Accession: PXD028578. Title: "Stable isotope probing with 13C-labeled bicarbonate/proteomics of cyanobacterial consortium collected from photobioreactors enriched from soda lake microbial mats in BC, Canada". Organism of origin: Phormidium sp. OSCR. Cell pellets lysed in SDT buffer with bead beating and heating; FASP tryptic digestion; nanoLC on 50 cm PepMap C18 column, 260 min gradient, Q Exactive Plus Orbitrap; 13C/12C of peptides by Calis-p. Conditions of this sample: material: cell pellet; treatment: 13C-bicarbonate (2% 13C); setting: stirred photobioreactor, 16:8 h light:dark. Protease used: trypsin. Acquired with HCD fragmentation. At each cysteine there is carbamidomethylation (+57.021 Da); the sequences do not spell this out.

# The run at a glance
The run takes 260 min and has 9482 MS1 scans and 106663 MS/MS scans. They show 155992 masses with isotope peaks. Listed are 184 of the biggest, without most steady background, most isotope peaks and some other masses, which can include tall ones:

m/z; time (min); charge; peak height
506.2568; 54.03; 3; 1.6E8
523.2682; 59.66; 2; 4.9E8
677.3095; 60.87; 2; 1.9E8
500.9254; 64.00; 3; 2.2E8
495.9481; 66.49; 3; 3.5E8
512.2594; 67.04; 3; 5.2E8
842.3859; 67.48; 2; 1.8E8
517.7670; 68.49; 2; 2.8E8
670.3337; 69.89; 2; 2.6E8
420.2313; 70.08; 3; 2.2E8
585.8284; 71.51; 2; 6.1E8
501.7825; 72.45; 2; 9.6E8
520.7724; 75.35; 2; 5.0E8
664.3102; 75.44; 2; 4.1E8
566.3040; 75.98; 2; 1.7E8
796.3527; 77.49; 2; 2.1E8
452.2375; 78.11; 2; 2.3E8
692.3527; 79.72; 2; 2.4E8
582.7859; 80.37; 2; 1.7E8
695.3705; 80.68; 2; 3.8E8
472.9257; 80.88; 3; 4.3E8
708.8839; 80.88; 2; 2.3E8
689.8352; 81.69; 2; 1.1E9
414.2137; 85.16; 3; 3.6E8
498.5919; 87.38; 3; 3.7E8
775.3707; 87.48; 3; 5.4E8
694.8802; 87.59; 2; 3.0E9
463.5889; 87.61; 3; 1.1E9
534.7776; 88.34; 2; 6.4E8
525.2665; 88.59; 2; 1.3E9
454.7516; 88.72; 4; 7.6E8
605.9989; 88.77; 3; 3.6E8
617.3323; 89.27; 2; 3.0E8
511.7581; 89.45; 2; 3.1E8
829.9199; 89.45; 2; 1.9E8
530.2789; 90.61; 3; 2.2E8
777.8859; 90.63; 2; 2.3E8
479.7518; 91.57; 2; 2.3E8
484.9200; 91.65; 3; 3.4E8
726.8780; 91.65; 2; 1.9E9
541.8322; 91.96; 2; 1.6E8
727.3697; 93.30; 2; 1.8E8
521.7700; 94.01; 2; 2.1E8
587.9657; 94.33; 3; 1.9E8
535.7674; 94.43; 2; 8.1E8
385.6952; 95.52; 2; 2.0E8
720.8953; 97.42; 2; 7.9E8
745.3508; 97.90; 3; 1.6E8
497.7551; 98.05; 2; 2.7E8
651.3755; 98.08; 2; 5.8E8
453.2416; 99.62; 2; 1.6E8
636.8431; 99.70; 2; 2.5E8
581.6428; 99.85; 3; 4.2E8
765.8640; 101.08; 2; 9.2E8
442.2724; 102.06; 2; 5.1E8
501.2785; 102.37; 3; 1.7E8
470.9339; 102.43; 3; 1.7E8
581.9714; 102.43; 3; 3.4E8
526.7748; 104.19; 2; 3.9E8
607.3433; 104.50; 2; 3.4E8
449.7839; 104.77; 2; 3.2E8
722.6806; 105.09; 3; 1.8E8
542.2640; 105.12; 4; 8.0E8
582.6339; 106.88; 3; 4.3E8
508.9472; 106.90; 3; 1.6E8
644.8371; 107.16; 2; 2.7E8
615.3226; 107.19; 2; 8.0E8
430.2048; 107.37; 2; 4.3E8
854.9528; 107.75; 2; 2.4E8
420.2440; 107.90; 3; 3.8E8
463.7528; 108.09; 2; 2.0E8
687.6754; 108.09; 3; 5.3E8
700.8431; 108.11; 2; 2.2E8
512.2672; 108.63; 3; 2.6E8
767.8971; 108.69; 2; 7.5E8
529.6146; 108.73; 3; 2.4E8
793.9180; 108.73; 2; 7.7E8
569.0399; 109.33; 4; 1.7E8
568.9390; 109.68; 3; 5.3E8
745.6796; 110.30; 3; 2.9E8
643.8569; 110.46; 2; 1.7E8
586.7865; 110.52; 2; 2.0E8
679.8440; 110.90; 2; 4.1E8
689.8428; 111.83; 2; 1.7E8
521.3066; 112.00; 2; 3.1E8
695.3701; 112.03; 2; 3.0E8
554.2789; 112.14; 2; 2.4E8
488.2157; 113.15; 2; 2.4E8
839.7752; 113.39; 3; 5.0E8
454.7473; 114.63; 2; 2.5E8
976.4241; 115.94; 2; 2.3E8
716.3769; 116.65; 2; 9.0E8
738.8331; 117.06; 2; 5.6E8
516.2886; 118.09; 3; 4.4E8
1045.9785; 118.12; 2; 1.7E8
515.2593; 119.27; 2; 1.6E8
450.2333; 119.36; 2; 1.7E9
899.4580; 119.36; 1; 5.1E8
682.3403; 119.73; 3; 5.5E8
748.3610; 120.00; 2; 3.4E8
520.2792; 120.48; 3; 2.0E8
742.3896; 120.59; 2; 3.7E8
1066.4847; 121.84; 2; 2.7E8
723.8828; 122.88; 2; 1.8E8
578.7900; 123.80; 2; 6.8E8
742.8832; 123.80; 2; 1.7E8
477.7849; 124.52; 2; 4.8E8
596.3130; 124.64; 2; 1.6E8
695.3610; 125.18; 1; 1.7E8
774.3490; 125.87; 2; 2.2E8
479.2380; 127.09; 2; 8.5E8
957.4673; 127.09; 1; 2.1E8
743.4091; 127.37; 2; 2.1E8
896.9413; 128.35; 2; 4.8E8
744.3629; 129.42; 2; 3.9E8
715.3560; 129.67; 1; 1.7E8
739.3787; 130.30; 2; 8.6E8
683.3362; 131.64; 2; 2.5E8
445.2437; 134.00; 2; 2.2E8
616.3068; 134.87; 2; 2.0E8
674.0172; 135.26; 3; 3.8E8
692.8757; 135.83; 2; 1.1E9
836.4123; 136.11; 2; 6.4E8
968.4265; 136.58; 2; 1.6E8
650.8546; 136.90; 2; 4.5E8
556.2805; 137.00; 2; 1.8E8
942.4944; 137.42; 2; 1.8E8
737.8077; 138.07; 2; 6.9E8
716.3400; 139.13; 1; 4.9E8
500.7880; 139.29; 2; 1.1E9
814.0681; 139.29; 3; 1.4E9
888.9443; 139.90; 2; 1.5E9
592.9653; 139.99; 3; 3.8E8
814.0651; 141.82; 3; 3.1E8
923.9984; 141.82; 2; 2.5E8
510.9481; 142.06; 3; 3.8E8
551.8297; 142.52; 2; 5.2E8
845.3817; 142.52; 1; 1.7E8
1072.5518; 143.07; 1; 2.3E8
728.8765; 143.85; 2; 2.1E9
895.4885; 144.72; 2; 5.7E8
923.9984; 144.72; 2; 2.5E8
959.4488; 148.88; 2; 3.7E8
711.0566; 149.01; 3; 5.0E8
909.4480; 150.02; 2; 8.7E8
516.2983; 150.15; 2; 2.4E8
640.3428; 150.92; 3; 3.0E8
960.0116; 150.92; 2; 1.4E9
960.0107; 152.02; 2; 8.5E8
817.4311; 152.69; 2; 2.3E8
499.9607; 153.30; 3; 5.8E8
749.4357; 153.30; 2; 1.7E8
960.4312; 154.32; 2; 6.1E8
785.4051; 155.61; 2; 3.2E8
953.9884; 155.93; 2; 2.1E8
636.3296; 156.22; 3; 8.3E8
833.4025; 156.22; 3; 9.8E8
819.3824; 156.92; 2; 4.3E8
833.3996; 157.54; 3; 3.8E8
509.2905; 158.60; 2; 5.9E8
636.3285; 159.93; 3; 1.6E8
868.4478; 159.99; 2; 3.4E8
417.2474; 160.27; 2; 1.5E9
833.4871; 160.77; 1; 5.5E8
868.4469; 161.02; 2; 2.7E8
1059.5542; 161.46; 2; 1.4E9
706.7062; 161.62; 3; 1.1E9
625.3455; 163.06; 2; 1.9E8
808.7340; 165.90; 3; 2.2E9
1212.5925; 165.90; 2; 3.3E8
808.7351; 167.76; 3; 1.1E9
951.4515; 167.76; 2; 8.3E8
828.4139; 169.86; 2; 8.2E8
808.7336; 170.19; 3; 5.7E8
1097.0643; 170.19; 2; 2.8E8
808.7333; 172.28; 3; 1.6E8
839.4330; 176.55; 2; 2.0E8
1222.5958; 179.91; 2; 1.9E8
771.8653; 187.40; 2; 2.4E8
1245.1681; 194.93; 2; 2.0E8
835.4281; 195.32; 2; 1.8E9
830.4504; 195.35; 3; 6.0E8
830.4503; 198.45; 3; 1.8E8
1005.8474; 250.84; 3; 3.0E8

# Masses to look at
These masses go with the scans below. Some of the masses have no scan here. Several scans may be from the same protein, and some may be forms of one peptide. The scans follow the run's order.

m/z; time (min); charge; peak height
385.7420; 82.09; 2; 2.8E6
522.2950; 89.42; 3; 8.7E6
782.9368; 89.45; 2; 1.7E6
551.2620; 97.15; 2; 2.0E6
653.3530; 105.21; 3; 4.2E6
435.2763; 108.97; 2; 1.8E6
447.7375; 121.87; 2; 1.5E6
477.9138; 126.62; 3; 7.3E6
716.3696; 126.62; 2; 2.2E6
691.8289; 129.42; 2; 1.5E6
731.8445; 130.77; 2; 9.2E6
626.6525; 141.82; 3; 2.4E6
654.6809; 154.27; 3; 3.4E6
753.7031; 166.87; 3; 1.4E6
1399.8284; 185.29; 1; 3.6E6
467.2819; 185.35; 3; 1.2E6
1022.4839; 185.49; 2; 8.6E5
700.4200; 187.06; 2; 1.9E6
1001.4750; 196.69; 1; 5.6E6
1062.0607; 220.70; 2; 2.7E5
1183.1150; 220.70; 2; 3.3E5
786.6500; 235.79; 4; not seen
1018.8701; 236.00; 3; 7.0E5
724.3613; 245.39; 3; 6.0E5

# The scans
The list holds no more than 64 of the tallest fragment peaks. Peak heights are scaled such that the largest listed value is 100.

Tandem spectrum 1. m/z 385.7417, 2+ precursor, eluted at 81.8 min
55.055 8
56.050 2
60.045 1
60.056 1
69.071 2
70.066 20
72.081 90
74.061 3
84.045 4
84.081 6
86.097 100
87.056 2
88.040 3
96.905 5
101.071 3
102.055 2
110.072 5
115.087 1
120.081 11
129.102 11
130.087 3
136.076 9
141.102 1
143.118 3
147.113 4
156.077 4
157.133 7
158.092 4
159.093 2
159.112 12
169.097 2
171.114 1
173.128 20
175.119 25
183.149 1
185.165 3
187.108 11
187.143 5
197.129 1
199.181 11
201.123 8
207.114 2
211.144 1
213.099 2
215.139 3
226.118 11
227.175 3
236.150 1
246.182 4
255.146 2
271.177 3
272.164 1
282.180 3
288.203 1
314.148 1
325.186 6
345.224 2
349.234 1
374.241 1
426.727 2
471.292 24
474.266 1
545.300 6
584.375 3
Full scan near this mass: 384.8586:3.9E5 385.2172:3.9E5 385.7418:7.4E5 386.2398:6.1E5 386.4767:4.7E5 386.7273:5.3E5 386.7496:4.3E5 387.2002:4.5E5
Plausible peptides:
#1 VSLPQVK (75%)
#2 none of these (25%)
Peak assignments: 60.045 -> imm. S, 70.066 -> imm. P, 72.081 -> imm. V, 84.045 -> imm. Q-NH3, 84.081 -> imm. K-NH3, 86.097 -> imm. L/I, 101.071 -> imm. Q, 129.102 -> y(1)-H2O, 130.087 -> y(1)-NH3, 147.113 -> y(1), 159.112 -> a(2), 169.097 -> b(2)-H2O, 173.128 -> internal SL-CO, 183.149 -> internal LP-CO, 187.108 -> b(2), 201.123 -> internal SL, 211.144 -> internal LP, 226.118 -> internal PQ, 236.150 -> y(4)++, 246.182 -> y(2), 282.180 -> b(3)-H2O, 325.186 -> internal PQV, 374.241 -> y(3), 471.292 -> y(4), 584.375 -> y(5)

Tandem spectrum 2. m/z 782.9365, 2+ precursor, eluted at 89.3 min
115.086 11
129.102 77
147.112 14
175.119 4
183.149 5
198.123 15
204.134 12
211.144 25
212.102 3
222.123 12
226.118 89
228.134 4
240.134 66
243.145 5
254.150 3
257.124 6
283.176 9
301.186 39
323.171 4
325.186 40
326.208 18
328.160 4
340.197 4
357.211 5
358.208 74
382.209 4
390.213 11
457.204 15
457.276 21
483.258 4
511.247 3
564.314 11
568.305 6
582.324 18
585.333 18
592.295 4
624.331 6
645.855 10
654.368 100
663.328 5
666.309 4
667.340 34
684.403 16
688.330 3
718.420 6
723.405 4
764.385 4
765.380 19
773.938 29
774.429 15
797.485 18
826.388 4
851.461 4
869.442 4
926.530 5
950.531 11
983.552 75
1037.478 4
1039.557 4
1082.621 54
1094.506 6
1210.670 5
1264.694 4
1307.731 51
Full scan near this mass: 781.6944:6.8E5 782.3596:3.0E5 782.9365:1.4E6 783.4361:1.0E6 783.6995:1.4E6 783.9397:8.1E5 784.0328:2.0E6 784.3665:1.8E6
Plausible peptides:
#1 EKPQVGEIVQVGPGK (99%)
Peak assignments: 129.102 -> y(1)-H2O, 147.112 -> y(1), 198.123 -> internal PQ-CO, 204.134 -> y(2), 212.102 -> internal GPG, 226.118 -> internal PQ, 228.134 -> internal QV, 240.134 -> b(2)-H2O, 254.150 -> internal VGP, 283.176 -> y(3)-H2O, 301.186 -> y(3), 325.186 -> internal PQV, 340.197 -> y(4)-H2O, 358.208 -> y(4), 382.209 -> internal PQVG, 457.276 -> y(5), 483.258 -> b(4), 511.247 -> internal PQVGE, 564.314 -> b(5)-H2O, 568.305 -> y(6)-NH3, 582.324 -> b(5), 585.333 -> y(6), 624.331 -> b(12)-NH3++, 645.855 -> y(13)-NH3++, 654.368 -> y(13)++, 684.403 -> y(7), 718.420 -> y(14)++, 773.938 -> precursor-H2O++, 774.429 -> precursor-NH3++, 797.485 -> y(8), 926.530 -> y(9), 983.552 -> y(10), 1082.621 -> y(11), 1210.670 -> y(12), 1264.694 -> b(12), 1307.731 -> y(13)

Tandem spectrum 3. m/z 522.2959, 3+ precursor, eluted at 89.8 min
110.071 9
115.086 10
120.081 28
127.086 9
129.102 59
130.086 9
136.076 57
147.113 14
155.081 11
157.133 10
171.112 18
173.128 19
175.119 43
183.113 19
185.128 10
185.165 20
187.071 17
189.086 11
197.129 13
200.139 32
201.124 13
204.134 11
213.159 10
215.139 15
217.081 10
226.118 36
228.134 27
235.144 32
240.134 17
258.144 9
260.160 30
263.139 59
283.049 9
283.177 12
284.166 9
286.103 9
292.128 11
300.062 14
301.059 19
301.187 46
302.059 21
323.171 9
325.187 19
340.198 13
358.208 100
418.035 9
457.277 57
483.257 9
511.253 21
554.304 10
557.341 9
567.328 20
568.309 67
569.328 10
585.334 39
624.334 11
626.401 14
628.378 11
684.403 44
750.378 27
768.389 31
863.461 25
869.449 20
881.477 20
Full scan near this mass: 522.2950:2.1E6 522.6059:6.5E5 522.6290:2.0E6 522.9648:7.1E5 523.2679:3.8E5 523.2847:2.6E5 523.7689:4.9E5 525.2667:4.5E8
Same neutral mass as scan 2, at another charge and at about the same time. The peaks in common include scan 2's b(4), y(1), y(2), y(3), y(4), y(5), y(6) and y(7).
Plausible peptides:
#1 EKPQVGEIVQVGPGK (99%)
Peak assignments: 129.102 -> y(1)-H2O, 130.086 -> y(1)-NH3, 147.113 -> y(1), 204.134 -> y(2), 240.134 -> b(2)-H2O, 258.144 -> b(2), 283.177 -> y(3)-H2O, 301.187 -> y(3), 325.187 -> internal PQV, 340.198 -> y(4)-H2O, 358.208 -> y(4), 457.277 -> y(5), 483.257 -> b(4), 511.253 -> internal PQVGE, 568.309 -> y(6)-NH3, 585.334 -> y(6), 624.334 -> b(12)-NH3++, 684.403 -> y(7), 750.378 -> b(7)-H2O, 768.389 -> b(7), 863.461 -> b(8)-H2O, 881.477 -> b(8)

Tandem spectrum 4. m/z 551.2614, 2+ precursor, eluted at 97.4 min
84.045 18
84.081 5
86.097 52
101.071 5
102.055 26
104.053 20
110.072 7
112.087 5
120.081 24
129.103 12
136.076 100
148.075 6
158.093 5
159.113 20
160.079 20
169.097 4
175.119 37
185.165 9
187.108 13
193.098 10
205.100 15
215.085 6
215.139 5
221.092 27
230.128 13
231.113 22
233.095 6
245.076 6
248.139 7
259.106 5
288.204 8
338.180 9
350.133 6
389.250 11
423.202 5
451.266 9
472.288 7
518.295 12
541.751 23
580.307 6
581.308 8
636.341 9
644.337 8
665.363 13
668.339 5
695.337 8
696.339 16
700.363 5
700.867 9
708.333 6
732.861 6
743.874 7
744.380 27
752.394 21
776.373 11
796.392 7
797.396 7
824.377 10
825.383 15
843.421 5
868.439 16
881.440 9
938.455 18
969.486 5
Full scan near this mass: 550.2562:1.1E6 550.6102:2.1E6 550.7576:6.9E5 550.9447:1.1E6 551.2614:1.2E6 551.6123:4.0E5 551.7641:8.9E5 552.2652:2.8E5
Plausible peptides:
#1 YGESFETLR (90%)
Peak assignments: 84.045 -> imm. E-H2O, 86.097 -> imm. L/I, 102.055 -> imm. E, 112.087 -> imm. R-NH3, 120.081 -> imm. F, 136.076 -> imm. Y, 158.093 -> y(1)-NH3, 175.119 -> y(1), 193.098 -> a(2), 215.139 -> internal TL, 221.092 -> b(2), 288.204 -> y(2), 350.133 -> b(3), 389.250 -> y(3), 518.295 -> y(4), 665.363 -> y(5), 752.394 -> y(6), 881.440 -> y(7), 938.455 -> y(8)

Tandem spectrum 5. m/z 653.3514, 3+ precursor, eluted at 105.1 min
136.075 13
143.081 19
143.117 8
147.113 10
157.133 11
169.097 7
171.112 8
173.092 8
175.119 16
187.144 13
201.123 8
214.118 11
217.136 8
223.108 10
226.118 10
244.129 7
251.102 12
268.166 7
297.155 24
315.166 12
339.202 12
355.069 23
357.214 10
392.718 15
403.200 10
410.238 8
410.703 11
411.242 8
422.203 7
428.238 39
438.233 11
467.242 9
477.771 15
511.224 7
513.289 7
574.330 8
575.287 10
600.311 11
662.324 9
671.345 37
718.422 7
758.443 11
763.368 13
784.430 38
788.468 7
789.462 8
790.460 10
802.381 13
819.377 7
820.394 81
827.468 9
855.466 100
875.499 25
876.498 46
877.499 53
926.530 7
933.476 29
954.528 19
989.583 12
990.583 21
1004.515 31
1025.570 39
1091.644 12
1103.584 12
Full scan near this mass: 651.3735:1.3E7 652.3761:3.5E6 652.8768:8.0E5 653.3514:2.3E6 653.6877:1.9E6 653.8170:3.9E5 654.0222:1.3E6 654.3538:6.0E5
Plausible peptides:
#1 RTQVDALAVAIGTSHGAYK (99%)
Peak assignments: 136.075 -> imm. Y, 143.117 -> internal AV-CO, 147.113 -> y(1), 171.112 -> internal AV, 392.718 -> b(7)++, 410.703 -> y(8)++, 428.238 -> b(8)++, 438.233 -> y(4), 467.242 -> y(9)++, 477.771 -> b(9)++, 513.289 -> b(10)++, 575.287 -> y(5), 600.311 -> b(5), 662.324 -> y(6), 671.345 -> b(6), 763.368 -> y(7), 784.430 -> b(7), 802.381 -> y(8)-H2O, 820.394 -> y(8), 827.468 -> a(8), 855.466 -> b(8), 933.476 -> y(9), 954.528 -> b(9), 1004.515 -> y(10), 1025.570 -> b(10), 1103.584 -> y(11)

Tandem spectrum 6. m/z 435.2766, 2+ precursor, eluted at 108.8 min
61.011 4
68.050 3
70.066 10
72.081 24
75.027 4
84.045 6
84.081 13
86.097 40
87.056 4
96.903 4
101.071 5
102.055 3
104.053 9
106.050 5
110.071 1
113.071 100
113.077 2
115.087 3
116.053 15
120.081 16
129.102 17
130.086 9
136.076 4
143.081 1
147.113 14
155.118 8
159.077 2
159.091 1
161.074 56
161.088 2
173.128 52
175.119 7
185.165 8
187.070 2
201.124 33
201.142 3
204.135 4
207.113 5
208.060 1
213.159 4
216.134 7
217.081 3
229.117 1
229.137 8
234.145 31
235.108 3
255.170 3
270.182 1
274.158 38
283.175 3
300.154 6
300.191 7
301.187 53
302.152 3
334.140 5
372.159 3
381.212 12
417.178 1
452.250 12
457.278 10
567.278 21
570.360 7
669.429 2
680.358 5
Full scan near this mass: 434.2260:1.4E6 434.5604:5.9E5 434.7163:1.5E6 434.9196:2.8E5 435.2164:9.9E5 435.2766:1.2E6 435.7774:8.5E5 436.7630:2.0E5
Plausible peptides:
#1 SLVLGVPGK (95%)
#2 SLVIGVPGK (5%)
These differ only by I and L, which have the same mass.
Protein: Gamma carbonic anhydrase family protein (NIES30_02910, A0A1U7JB91, Phormidium tenue)
Peak assignments (top candidate): 70.066 -> imm. P, 72.081 -> imm. V, 84.081 -> imm. K-NH3, 86.097 -> imm. L/I, 129.102 -> y(1)-H2O, 130.086 -> y(1)-NH3, 147.113 -> y(1), 173.128 -> a(2), 201.124 -> b(2), 204.135 -> y(2), 270.182 -> internal VLG, 283.175 -> y(3)-H2O, 300.191 -> b(3), 301.187 -> y(3), 457.278 -> y(5), 570.360 -> y(6), 669.429 -> y(7)

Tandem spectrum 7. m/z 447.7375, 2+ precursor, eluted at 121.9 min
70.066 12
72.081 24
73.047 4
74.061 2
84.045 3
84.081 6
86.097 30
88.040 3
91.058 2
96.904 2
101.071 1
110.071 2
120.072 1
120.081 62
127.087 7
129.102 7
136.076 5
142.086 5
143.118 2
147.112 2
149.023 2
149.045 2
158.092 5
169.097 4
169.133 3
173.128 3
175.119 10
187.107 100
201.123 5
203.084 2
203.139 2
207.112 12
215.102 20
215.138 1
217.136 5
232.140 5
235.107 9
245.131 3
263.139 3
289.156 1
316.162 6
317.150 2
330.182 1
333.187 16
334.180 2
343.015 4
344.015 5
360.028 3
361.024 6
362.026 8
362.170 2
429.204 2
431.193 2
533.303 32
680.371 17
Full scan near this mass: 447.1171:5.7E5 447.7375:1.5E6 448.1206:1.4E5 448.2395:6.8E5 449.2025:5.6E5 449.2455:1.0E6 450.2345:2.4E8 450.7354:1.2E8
Plausible peptides:
#1 DVFSITGR (95%)
Protein: Elongation factor Tu (tuf, A0A1U7JBF8, Phormidium tenue)
Peak assignments: 72.081 -> imm. V, 74.061 -> imm. T, 86.097 -> imm. L/I, 88.040 -> a(1), 120.081 -> imm. F, 158.092 -> y(1)-NH3, 173.128 -> internal SI-CO, 175.119 -> y(1), 187.107 -> a(2), 201.123 -> internal SI, 207.112 -> internal FS-CO, 215.102 -> b(2), 215.138 -> internal IT, 232.140 -> y(2), 235.107 -> internal FS, 316.162 -> y(3)-NH3, 333.187 -> y(3), 362.170 -> b(3), 431.193 -> b(4)-H2O, 533.303 -> y(5), 680.371 -> y(6)

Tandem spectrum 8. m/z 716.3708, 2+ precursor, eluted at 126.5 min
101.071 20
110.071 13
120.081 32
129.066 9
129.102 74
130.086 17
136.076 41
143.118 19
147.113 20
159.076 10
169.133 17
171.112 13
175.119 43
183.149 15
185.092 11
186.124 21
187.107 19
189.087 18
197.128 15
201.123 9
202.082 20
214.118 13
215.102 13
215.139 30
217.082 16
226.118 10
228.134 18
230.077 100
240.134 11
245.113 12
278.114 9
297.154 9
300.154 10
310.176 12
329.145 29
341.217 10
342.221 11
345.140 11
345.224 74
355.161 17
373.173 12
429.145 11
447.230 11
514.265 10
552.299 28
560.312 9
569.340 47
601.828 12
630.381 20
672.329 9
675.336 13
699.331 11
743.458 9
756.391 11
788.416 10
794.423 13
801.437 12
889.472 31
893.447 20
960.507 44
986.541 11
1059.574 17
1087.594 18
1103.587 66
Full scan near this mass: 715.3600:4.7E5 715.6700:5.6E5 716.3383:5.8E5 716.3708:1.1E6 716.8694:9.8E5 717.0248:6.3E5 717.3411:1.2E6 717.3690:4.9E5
Plausible peptides:
#1 SEQTDQILEQLK (90%)
Peak assignments: 101.071 -> imm. Q, 129.102 -> y(1)-H2O, 130.086 -> y(1)-NH3, 147.113 -> y(1), 189.087 -> a(2), 217.082 -> b(2), 345.140 -> b(3), 630.381 -> y(5), 743.458 -> y(6), 986.541 -> y(8), 1087.594 -> y(9)

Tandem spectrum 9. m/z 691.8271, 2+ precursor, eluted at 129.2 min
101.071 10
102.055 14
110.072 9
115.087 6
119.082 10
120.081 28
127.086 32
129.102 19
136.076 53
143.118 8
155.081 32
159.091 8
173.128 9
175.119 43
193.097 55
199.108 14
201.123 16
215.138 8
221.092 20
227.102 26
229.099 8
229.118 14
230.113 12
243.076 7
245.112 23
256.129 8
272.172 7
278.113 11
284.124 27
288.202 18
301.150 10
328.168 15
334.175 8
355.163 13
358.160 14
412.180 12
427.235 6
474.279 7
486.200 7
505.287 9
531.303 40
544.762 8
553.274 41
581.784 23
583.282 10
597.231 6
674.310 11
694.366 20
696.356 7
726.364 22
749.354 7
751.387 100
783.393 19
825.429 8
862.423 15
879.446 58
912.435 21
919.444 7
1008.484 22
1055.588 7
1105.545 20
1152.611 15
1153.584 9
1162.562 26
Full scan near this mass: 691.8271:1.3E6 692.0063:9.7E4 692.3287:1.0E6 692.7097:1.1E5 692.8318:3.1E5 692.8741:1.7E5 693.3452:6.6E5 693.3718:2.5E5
Plausible peptides:
#1 GYGPEQGYGWLR (99%)
Peak assignments: 101.071 -> imm. Q, 102.055 -> imm. E, 127.086 -> internal GP-CO, 136.076 -> imm. Y, 155.081 -> internal GP, 159.091 -> imm. W, 175.119 -> y(1), 193.097 -> a(2), 199.108 -> internal PE-CO, 221.092 -> b(2), 227.102 -> internal PE, 278.113 -> b(3), 284.124 -> internal GPE, 288.202 -> y(2), 355.163 -> internal PEQ, 412.180 -> internal GPEQ, 474.279 -> y(3), 486.200 -> b(5)-H2O, 531.303 -> y(4), 544.762 -> y(9)-NH3++, 553.274 -> y(9)++, 581.784 -> y(10)++, 694.366 -> y(5), 751.387 -> y(6), 862.423 -> y(7)-NH3, 879.446 -> y(7), 1008.484 -> y(8), 1105.545 -> y(9), 1162.562 -> y(10)

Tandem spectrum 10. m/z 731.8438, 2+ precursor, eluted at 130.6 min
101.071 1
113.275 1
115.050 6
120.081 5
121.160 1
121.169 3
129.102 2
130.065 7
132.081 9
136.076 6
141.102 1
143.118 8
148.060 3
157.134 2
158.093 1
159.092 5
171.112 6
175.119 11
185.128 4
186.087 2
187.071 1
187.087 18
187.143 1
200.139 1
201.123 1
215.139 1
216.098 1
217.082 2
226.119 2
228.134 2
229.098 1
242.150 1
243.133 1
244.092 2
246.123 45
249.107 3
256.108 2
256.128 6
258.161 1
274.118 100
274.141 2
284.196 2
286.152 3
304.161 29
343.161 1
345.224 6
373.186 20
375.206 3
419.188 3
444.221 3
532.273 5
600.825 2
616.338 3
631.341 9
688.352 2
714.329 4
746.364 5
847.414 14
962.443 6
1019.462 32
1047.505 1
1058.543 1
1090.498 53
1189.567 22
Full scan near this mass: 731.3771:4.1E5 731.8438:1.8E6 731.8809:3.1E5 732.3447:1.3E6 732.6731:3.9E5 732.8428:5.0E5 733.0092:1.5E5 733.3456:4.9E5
Plausible peptides:
#1 SWVAGDTDVLDER (99%)
Peak assignments: 143.118 -> internal VA-CO, 158.093 -> y(1)-NH3, 159.092 -> imm. W, 171.112 -> internal VA, 175.119 -> y(1), 217.082 -> internal DT, 228.134 -> internal VAG, 244.092 -> internal AGD, 246.123 -> a(2), 256.108 -> b(2)-H2O, 274.118 -> b(2), 286.152 -> y(2)-H2O, 304.161 -> y(2), 343.161 -> internal VAGD, 373.186 -> b(3), 419.188 -> y(3), 444.221 -> b(4), 532.273 -> y(4), 631.341 -> y(5), 746.364 -> y(6), 847.414 -> y(7), 962.443 -> y(8), 1019.462 -> y(9), 1090.498 -> y(10), 1189.567 -> y(11)

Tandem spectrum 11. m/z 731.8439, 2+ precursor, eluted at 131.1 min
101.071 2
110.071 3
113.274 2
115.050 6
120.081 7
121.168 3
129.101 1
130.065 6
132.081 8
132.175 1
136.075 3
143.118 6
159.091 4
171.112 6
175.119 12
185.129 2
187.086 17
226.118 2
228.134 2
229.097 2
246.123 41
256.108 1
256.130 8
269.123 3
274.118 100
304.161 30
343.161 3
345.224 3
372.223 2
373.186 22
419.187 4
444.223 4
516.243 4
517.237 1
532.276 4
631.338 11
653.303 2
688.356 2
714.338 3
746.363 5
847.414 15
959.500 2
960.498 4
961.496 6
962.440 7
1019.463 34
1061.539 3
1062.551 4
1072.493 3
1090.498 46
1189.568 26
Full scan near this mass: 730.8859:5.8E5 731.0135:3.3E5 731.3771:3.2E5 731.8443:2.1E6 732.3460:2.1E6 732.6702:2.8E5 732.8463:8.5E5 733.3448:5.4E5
Same precursor as scan 10. Recurring here: that scan's y(4), y(5), y(6), y(7), y(8), y(9), y(10) and y(11).
Plausible peptides:
#1 SWVAGDTDVLDER (99%)
Peak assignments: 143.118 -> internal VA-CO, 159.091 -> imm. W, 171.112 -> internal VA, 175.119 -> y(1), 228.134 -> internal VAG, 246.123 -> a(2), 256.108 -> b(2)-H2O, 274.118 -> b(2), 304.161 -> y(2), 343.161 -> internal VAGD, 373.186 -> b(3), 419.187 -> y(3), 444.223 -> b(4), 532.276 -> y(4), 631.338 -> y(5), 746.363 -> y(6), 847.414 -> y(7), 962.440 -> y(8), 1019.463 -> y(9), 1072.493 -> y(10)-H2O, 1090.498 -> y(10), 1189.568 -> y(11)

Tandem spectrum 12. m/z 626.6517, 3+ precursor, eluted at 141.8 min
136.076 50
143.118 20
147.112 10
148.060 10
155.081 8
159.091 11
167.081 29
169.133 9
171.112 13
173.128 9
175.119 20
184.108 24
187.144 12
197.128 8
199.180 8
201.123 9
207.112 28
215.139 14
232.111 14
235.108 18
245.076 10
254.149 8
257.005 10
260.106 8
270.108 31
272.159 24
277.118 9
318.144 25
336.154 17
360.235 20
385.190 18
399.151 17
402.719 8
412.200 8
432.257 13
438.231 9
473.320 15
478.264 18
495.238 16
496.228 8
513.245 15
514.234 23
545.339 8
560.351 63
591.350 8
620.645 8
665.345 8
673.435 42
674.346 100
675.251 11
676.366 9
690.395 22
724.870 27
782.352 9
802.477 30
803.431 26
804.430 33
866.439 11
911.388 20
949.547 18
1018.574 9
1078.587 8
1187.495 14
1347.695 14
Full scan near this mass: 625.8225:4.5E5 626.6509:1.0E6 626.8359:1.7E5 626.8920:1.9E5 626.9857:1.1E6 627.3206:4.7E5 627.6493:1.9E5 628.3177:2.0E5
Plausible peptides:
#1 QMGLTPGDEFEISLGRK (99%)
Peak assignments: 143.118 -> internal GL-CO, 147.112 -> y(1), 155.081 -> internal PG, 171.112 -> internal GL, 173.128 -> internal IS-CO, 187.144 -> internal LT-CO, 197.128 -> internal LT-H2O, 201.123 -> internal IS, 215.139 -> internal LT, 232.111 -> a(2), 245.076 -> internal DE, 254.149 -> internal GLT-H2O, 260.106 -> b(2), 270.108 -> internal PGD, 272.159 -> internal GLT, 277.118 -> internal EF, 360.235 -> y(3), 399.151 -> internal PGDE, 412.200 -> b(4)-H2O, 473.320 -> y(4), 513.245 -> b(5)-H2O, 514.234 -> b(5)-NH3, 560.351 -> y(5), 620.645 -> precursor-H2O+++, 665.345 -> y(12)-H2O++, 673.435 -> y(6), 674.346 -> y(12)++, 724.870 -> y(13)++, 782.352 -> b(8)-H2O, 802.477 -> y(7), 911.388 -> b(9)-H2O, 949.547 -> y(8), 1078.587 -> y(9), 1187.495 -> b(11)-H2O, 1347.695 -> y(12)

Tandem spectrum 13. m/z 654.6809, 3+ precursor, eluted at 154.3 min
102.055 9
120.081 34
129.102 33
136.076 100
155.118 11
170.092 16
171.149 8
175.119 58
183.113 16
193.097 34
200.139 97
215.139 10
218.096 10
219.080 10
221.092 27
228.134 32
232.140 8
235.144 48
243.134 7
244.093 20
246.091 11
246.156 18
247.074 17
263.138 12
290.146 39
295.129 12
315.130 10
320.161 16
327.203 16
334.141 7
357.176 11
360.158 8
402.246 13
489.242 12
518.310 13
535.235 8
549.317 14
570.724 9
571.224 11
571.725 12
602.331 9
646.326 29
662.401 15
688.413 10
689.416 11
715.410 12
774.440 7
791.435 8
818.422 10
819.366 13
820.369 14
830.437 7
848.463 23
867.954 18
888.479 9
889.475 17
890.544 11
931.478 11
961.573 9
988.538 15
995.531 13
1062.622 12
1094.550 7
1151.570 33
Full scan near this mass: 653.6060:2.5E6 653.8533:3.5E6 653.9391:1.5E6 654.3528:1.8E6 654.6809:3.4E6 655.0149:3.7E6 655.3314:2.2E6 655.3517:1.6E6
Plausible peptides:
#1 NLVGGELKGYTDLLNEAR (99%)
Peak assignments: 102.055 -> imm. E, 136.076 -> imm. Y, 175.119 -> y(1), 200.139 -> a(2), 228.134 -> b(2), 244.093 -> internal GGE, 246.156 -> y(2), 315.130 -> internal NEA, 327.203 -> b(3), 357.176 -> internal LNE, 489.242 -> y(4), 602.331 -> y(5), 715.410 -> y(6), 818.422 -> y(15)++, 830.437 -> y(7), 867.954 -> y(16)++, 931.478 -> y(8), 1094.550 -> y(9), 1151.570 -> y(10)

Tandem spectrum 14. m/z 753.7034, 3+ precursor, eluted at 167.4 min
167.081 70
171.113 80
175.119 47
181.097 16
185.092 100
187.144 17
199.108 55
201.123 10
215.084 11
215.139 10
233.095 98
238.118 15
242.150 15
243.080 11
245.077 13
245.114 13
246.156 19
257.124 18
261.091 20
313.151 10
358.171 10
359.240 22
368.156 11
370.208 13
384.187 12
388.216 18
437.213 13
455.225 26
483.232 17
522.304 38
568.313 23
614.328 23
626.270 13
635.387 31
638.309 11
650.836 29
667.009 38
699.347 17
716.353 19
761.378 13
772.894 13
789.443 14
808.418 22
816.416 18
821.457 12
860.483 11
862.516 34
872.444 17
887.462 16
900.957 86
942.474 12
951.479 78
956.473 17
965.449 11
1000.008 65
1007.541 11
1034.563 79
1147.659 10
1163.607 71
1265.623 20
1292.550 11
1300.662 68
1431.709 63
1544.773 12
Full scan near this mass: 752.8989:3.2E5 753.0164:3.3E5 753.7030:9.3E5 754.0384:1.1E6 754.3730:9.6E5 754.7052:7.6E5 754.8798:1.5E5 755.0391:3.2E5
Plausible peptides:
#1 EMPTGGAAIMHEGDNLLYLAR (99%)
Peak assignments: 171.113 -> internal PT-CO, 175.119 -> y(1), 181.097 -> internal PT-H2O, 199.108 -> internal PT, 233.095 -> a(2), 243.080 -> b(2)-H2O, 246.156 -> y(2), 257.124 -> internal GGAA, 261.091 -> b(2), 313.151 -> internal PTGG, 359.240 -> y(3), 384.187 -> internal PTGGA, 455.225 -> internal PTGGAA, 522.304 -> y(4), 635.387 -> y(5), 650.836 -> y(11)++, 667.009 -> y(19)+++, 716.353 -> y(12)++, 772.894 -> y(13)++, 808.418 -> y(14)++, 862.516 -> y(7), 872.444 -> y(16)++, 900.957 -> y(17)++, 942.474 -> y(18)-H2O++, 951.479 -> y(18)++, 1000.008 -> y(19)++, 1034.563 -> y(9), 1163.607 -> y(10), 1300.662 -> y(11), 1431.709 -> y(12)

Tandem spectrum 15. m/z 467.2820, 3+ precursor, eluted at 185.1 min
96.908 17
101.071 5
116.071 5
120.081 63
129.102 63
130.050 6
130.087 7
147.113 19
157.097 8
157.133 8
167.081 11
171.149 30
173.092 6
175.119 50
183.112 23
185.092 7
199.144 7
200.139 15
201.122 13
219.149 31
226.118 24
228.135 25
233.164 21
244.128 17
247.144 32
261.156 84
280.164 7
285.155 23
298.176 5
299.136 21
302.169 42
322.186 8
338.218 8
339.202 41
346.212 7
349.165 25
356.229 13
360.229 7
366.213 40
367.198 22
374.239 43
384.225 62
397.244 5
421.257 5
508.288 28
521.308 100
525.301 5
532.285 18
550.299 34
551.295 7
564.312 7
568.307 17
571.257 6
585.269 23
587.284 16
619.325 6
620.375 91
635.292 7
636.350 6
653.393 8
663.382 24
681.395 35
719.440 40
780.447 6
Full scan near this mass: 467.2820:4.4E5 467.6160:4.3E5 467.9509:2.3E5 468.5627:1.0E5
Plausible peptides:
#1 QVGVPSLVVFLNK (95%)
#2 QVGVPSIVVFLNK (5%)
These differ only by I and L, which have the same mass.
Protein: Elongation factor Tu (tuf, A0A1U7JBF8, Phormidium tenue)
Peak assignments (top candidate): 101.071 -> a(1), 120.081 -> imm. F, 129.102 -> y(1)-H2O, 130.087 -> y(1)-NH3, 147.113 -> y(1), 157.097 -> internal VG, 167.081 -> internal PS-H2O, 171.149 -> internal VV-CO, 183.112 -> internal SL-H2O, 185.092 -> internal PS, 199.144 -> internal VV, 200.139 -> a(2), 201.122 -> internal SL, 219.149 -> internal VF-CO, 228.135 -> b(2), 244.128 -> y(2)-NH3, 247.144 -> internal VF, 261.156 -> y(2), 280.164 -> internal PSL-H2O, 285.155 -> b(3), 298.176 -> internal PSL, 346.212 -> internal VVF, 356.229 -> y(3)-H2O, 360.229 -> y(6)++, 366.213 -> b(4)-H2O, 367.198 -> b(4)-NH3, 374.239 -> y(3), 384.225 -> b(4), 397.244 -> internal VPSL, 521.308 -> y(4), 550.299 -> b(6)-H2O, 568.307 -> b(6), 620.375 -> y(5), 653.393 -> a(7), 663.382 -> b(7)-H2O, 681.395 -> b(7), 719.440 -> y(6)

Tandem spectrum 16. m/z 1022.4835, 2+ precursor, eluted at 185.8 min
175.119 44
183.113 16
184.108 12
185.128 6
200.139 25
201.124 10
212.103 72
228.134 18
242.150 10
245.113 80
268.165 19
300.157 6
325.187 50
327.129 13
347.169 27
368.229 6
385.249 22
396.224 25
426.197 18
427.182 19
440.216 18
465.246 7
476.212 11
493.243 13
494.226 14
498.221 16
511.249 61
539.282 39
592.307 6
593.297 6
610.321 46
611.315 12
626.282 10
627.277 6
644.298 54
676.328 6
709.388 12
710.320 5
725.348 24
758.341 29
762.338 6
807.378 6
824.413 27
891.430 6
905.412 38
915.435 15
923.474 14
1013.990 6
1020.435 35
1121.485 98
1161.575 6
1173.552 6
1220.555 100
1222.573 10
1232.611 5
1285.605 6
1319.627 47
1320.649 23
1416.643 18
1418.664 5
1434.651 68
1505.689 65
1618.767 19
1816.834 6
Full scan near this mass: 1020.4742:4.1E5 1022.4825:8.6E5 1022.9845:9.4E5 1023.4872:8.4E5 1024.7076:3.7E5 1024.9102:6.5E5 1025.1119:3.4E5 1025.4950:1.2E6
Plausible peptides:
#1 QVTDAIDQSLAHPEFFPE (60%)
#2 none of these (40%)
Peak assignments: 200.139 -> a(2), 228.134 -> b(2), 245.113 -> y(2), 426.197 -> b(4)-H2O, 427.182 -> b(4)-NH3, 498.221 -> b(5)-NH3, 610.321 -> b(6)-H2O, 725.348 -> b(7)-H2O, 891.430 -> b(16)-H2O++, 1173.552 -> y(10), 1416.643 -> y(12), 1816.834 -> y(16)

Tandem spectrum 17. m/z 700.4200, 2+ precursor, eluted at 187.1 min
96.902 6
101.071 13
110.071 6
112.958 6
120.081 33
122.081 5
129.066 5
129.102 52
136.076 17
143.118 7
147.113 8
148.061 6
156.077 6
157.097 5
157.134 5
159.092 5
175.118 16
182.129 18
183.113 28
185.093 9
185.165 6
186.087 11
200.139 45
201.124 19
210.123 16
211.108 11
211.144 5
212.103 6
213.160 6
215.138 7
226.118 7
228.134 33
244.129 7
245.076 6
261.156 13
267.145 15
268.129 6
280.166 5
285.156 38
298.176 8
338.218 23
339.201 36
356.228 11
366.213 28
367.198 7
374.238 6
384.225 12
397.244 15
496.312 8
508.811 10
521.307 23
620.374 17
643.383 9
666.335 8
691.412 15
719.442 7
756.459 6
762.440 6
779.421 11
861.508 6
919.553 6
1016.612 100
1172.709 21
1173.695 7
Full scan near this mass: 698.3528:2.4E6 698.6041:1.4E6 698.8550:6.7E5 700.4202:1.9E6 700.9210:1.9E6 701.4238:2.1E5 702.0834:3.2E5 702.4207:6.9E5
Same neutral mass as scan 15, at another charge, but 2 min later. Shared peaks include scan 15's b(3), b(4), y(1), y(2), y(3), y(4), y(5) and y(6).
Plausible peptides:
#1 QVGVPSLVVFLNK (95%)
#2 QVGVPSIVVFLNK (5%)
These differ only by I and L, which have the same mass.
Protein: Elongation factor Tu (tuf, A0A1U7JBF8, Phormidium tenue)
Peak assignments (top candidate): 101.071 -> a(1), 120.081 -> imm. F, 129.102 -> y(1)-H2O, 147.113 -> y(1), 157.097 -> internal VG, 183.113 -> internal SL-H2O, 185.093 -> internal PS, 185.165 -> internal LV-CO, 200.139 -> a(2), 201.124 -> internal SL, 210.123 -> b(2)-H2O, 211.108 -> b(2)-NH3, 213.160 -> internal LV, 228.134 -> b(2), 244.129 -> y(2)-NH3, 261.156 -> y(2), 267.145 -> b(3)-H2O, 268.129 -> b(3)-NH3, 280.166 -> internal PSL-H2O, 285.156 -> b(3), 298.176 -> internal PSL, 356.228 -> y(3)-H2O, 366.213 -> b(4)-H2O, 367.198 -> b(4)-NH3, 374.238 -> y(3), 384.225 -> b(4), 397.244 -> internal VPSL, 496.312 -> internal PSLVV, 508.811 -> y(9)++, 521.307 -> y(4), 620.374 -> y(5), 643.383 -> internal PSLVVF, 691.412 -> precursor-H2O++, 719.442 -> y(6), 762.440 -> b(8)-H2O, 861.508 -> b(9)-H2O, 919.553 -> y(8), 1016.612 -> y(9), 1172.709 -> y(11)

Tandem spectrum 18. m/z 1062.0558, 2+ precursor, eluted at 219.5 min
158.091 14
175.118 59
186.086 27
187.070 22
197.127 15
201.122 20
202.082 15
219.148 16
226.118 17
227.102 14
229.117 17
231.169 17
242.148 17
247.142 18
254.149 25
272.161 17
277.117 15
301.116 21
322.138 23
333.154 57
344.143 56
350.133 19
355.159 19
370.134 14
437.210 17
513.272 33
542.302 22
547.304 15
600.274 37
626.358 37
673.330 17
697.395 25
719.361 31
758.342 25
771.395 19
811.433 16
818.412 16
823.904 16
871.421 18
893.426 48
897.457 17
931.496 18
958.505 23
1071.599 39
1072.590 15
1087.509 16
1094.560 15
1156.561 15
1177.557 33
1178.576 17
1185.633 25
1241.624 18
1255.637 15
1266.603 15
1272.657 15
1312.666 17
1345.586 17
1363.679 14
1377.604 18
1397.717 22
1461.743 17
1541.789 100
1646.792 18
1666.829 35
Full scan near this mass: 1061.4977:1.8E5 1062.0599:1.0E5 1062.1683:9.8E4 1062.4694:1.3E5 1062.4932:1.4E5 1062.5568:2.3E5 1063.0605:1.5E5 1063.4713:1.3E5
Plausible peptides:
#1 LRQDIANFLNSSTGEFVVL (99%)
Peak assignments: 231.169 -> y(2), 333.154 -> internal ANF, 513.272 -> b(4), 626.358 -> b(5), 697.395 -> b(6), 811.433 -> b(7), 823.904 -> b(15)++, 897.457 -> b(16)++, 958.505 -> b(8), 1071.599 -> b(9), 1185.633 -> b(10), 1255.637 -> b(11)-NH3, 1272.657 -> b(11), 1312.666 -> y(12), 1646.792 -> b(15)

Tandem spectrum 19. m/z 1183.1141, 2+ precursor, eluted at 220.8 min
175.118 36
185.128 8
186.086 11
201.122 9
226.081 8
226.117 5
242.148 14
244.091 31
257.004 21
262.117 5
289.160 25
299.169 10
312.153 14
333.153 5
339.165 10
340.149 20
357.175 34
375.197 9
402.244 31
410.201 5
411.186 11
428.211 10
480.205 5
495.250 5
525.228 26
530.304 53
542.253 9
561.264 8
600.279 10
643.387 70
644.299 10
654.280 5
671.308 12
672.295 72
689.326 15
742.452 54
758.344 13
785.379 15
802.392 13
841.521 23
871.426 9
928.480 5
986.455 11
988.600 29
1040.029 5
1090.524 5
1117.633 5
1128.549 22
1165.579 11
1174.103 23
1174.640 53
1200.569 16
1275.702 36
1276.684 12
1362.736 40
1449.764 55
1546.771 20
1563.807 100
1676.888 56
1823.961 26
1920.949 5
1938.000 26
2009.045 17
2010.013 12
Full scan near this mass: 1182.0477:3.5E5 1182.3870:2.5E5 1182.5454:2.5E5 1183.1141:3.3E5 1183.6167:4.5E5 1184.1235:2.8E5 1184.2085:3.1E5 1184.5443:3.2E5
Plausible peptides:
#1 QDIANFLNSSTGEFVVLQLNR (99%)
Peak assignments: 175.118 -> y(1), 185.128 -> internal IA, 186.086 -> internal AN, 226.081 -> b(2)-H2O, 242.148 -> internal LQ, 244.091 -> b(2), 262.117 -> internal NF, 289.160 -> y(2), 299.169 -> internal IAN, 333.153 -> internal ANF, 339.165 -> b(3)-H2O, 340.149 -> b(3)-NH3, 357.175 -> b(3), 402.244 -> y(3), 410.201 -> b(4)-H2O, 411.186 -> b(4)-NH3, 428.211 -> b(4), 525.228 -> b(5)-NH3, 530.304 -> y(4), 542.253 -> b(5), 643.387 -> y(5), 671.308 -> b(6)-H2O, 672.295 -> b(6)-NH3, 689.326 -> b(6), 742.452 -> y(6), 785.379 -> b(7)-NH3, 841.521 -> y(7), 986.455 -> b(9)-NH3, 988.600 -> y(8), 1090.524 -> b(10), 1117.633 -> y(9), 1174.103 -> precursor-H2O++, 1174.640 -> y(10), 1275.702 -> y(11), 1362.736 -> y(12), 1449.764 -> y(13), 1546.771 -> y(14)-NH3, 1563.807 -> y(14), 1676.888 -> y(15), 1823.961 -> y(16), 1920.949 -> y(17)-NH3, 1938.000 -> y(17), 2009.045 -> y(18)

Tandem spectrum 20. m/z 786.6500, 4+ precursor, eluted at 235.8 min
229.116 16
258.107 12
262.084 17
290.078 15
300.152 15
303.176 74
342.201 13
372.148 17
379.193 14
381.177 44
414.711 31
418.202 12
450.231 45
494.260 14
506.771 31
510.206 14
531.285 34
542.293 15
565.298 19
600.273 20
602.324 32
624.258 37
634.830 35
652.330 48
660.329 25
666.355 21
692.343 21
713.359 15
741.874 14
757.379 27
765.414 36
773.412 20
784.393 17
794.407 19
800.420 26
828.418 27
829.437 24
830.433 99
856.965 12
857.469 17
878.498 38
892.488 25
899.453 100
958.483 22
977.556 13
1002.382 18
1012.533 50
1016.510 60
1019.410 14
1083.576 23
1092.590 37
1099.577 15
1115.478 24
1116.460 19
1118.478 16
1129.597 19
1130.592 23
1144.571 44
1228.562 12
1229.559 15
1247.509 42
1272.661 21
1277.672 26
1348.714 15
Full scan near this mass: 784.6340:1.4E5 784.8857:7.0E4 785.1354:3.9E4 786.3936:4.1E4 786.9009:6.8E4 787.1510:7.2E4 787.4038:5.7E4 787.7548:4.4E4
Plausible peptides:
#1 CEELSRDEVEIAIDLVKWENLALDQR (99%)
Peak assignments: 262.084 -> a(2), 290.078 -> b(2), 300.152 -> internal AID, 303.176 -> y(2), 342.201 -> internal VEI, 418.202 -> y(3), 510.206 -> b(8)++, 531.285 -> y(4), 602.324 -> y(5), 624.258 -> b(10)++, 800.420 -> y(13)++, 829.437 -> y(7), 856.965 -> y(14)++, 857.469 -> y(14)++ iso1, 892.488 -> y(15)++, 958.483 -> y(8), 1002.382 -> b(8)-NH3, 1019.410 -> b(8), 1118.478 -> b(9), 1144.571 -> y(9), 1247.509 -> b(10), 1272.661 -> y(10)

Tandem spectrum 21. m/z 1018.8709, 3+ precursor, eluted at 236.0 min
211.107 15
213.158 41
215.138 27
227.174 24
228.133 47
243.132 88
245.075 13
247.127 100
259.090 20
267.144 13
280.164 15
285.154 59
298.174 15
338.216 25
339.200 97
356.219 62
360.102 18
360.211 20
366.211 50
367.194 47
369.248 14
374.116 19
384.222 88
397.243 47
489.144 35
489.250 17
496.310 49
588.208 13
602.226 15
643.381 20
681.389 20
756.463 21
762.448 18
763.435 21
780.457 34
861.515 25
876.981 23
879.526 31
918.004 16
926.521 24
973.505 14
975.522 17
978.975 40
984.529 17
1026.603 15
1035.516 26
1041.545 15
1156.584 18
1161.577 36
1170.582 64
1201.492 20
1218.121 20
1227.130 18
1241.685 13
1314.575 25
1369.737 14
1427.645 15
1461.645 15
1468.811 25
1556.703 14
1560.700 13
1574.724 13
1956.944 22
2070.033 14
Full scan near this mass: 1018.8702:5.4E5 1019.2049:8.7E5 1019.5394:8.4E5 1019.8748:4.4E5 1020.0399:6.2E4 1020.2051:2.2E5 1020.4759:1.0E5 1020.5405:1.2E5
Compared with scan 17, this peptide measures about 1654.77 Da heavier. Recurring here: that scan's b(2), b(3) and b(4).
Plausible peptides:
#1 QVGVPSLVVFLNKQDQVDDEELLELVE (70%)
#2 QVGVPSIVVFLNKQDQVDDEELLELVE (25%)
These differ only by I and L, which have the same mass.
Protein: Elongation factor Tu (tuf, A0A1U7JBF8, Phormidium tenue)
Peak assignments (top candidate): 211.107 -> b(2)-NH3, 213.158 -> internal LV, 215.138 -> internal EL-CO, 227.174 -> internal LL, 228.133 -> b(2), 243.132 -> internal EL, 245.075 -> internal DE, 247.127 -> y(2), 259.090 -> internal EE, 267.144 -> b(3)-H2O, 280.164 -> internal PSL-H2O, 285.154 -> b(3), 298.174 -> internal PSL, 356.219 -> internal ELL, 360.102 -> internal DDE, 360.211 -> y(3), 366.211 -> b(4)-H2O, 367.194 -> b(4)-NH3, 374.116 -> internal DEE, 384.222 -> b(4), 397.243 -> internal VPSL, 489.144 -> internal DDEE, 489.250 -> y(4), 496.310 -> internal PSLVV, 643.381 -> internal PSLVVF, 681.389 -> b(7), 762.448 -> b(8)-H2O, 763.435 -> b(8)-NH3, 780.457 -> b(8), 861.515 -> b(9)-H2O, 876.981 -> b(16)++, 879.526 -> b(9), 918.004 -> b(17)-NH3++, 926.521 -> b(17)++, 973.505 -> y(8), 975.522 -> b(18)-NH3++, 1041.545 -> b(19)++, 1161.577 -> b(21)-H2O++, 1170.582 -> b(21)++, 1218.121 -> b(22)-H2O++, 1227.130 -> b(22)++

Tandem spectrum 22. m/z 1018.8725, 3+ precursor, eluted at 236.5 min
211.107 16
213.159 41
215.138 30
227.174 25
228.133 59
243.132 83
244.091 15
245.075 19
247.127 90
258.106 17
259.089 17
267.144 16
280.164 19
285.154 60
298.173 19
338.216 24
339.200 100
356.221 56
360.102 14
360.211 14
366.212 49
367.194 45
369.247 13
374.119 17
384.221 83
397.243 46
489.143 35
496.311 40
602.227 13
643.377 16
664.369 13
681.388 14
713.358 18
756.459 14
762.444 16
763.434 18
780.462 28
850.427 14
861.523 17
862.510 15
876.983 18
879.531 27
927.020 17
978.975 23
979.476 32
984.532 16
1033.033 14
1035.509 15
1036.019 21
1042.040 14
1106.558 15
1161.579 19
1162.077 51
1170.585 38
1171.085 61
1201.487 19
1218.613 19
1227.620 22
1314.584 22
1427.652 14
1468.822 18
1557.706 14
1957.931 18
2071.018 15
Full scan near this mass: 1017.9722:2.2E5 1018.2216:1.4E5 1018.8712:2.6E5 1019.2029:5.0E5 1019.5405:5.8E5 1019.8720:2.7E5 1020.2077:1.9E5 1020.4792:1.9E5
Against scan 17, the neutral mass is about 1654.77 Da heavier. The peaks in common include that scan's b(2), b(3) and b(4).
Plausible peptides:
#1 QVGVPSLVVFLNKQDQVDDEELLELVE (65%)
#2 QVGVPSIVVFLNKQDQVDDEELLELVE (25%)
These differ only by I and L, which have the same mass.
Protein: Elongation factor Tu (tuf, A0A1U7JBF8, Phormidium tenue)
Peak assignments (top candidate): 211.107 -> b(2)-NH3, 213.159 -> internal LV, 215.138 -> internal EL-CO, 227.174 -> internal LL, 228.133 -> b(2), 243.132 -> internal EL, 244.091 -> internal QD, 245.075 -> internal DE, 247.127 -> y(2), 259.089 -> internal EE, 267.144 -> b(3)-H2O, 280.164 -> internal PSL-H2O, 285.154 -> b(3), 298.173 -> internal PSL, 360.102 -> internal DDE, 360.211 -> y(3), 366.212 -> b(4)-H2O, 367.194 -> b(4)-NH3, 374.119 -> internal DEE, 384.221 -> b(4), 397.243 -> internal VPSL, 489.143 -> internal DDEE, 496.311 -> internal PSLVV, 643.377 -> internal PSLVVF, 681.388 -> b(7), 762.444 -> b(8)-H2O, 763.434 -> b(8)-NH3, 780.462 -> b(8), 876.983 -> b(16)++, 879.531 -> b(9), 1033.033 -> b(19)-NH3++, 1161.579 -> b(21)-H2O++, 1162.077 -> b(21)-NH3++, 1170.585 -> b(21)++, 1171.085 -> b(21)++ iso1, 1218.613 -> b(22)-NH3++

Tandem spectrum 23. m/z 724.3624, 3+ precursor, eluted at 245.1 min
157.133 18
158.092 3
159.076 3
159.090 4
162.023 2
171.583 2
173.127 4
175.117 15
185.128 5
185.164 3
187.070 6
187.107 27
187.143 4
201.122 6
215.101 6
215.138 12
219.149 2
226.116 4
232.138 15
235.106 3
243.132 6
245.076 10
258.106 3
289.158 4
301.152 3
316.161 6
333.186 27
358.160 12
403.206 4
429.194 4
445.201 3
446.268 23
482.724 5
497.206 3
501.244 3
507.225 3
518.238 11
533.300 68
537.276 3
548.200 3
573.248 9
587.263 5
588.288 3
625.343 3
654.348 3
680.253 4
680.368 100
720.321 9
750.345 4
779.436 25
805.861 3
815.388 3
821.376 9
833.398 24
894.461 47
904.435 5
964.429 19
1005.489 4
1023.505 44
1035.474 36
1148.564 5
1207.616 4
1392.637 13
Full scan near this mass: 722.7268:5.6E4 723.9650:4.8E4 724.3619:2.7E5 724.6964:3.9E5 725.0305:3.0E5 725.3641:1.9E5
Plausible peptides:
#1 DIDKPFLM(ox)AVEDVFSITGR at M+2 (90%)
Protein: Elongation factor Tu (tuf, A0A1U7JBF8, Phormidium tenue)
Peak assignments: 158.092 -> y(1)-NH3, 159.076 -> internal TG, 175.117 -> y(1), 187.107 -> internal DV-CO, 187.143 -> internal IT-CO, 201.122 -> a(2), 215.101 -> internal DV, 215.138 -> internal IT, 232.138 -> y(2), 235.106 -> internal FS, 245.076 -> internal ED, 316.161 -> y(3)-NH3, 333.186 -> y(3), 446.268 -> y(4), 533.300 -> y(5), 680.368 -> y(6), 779.436 -> y(7), 894.461 -> y(8), 1005.489 -> y(9)-H2O, 1023.505 -> y(9)

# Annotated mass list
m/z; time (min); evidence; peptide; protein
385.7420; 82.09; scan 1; VSLPQVK (uncertain); -
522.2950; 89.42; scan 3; EKPQVGEIVQVGPGK; -
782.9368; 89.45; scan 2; EKPQVGEIVQVGPGK; -
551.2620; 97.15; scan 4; YGESFETLR; -
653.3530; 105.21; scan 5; RTQVDALAVAIGTSHGAYK; -
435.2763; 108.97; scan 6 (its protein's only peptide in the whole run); SLVLGVPGK; Gamma carbonic anhydrase family protein (A0A1U7JB91) (rests on one peptide)
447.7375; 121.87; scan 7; DVFSITGR; tuf
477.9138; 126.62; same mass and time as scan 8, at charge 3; SEQTDQILEQLK; -
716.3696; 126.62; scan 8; SEQTDQILEQLK; -
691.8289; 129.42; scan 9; GYGPEQGYGWLR; -
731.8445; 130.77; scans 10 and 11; SWVAGDTDVLDER; -
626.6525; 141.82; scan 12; QMGLTPGDEFEISLGRK; -
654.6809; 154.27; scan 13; NLVGGELKGYTDLLNEAR; -
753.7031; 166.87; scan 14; EMPTGGAAIMHEGDNLLYLAR; -
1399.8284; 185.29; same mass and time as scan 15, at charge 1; QVGVPSLVVFLNK; tuf
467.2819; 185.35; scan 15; QVGVPSLVVFLNK; tuf
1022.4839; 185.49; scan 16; QVTDAIDQSLAHPEFFPE (uncertain); -
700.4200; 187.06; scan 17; QVGVPSLVVFLNK; tuf
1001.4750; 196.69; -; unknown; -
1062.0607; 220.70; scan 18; LRQDIANFLNSSTGEFVVL; -
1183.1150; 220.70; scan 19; QDIANFLNSSTGEFVVLQLNR; -
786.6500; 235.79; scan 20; CEELSRDEVEIAIDLVKWENLALDQR; -
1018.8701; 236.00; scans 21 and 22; QVGVPSLVVFLNKQDQVDDEELLELVE (I or L uncertain); tuf
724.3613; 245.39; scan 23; DIDKPFLM(ox)AVEDVFSITGR at M+2; tuf

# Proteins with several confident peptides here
- Scans 7, 15, 17, 21, 22 and 23: 4 peptides of Elongation factor Tu (tuf, A0A1U7JBF8, Phormidium tenue). These scans cover residues 125-151 and 216-234 of its 409 residues.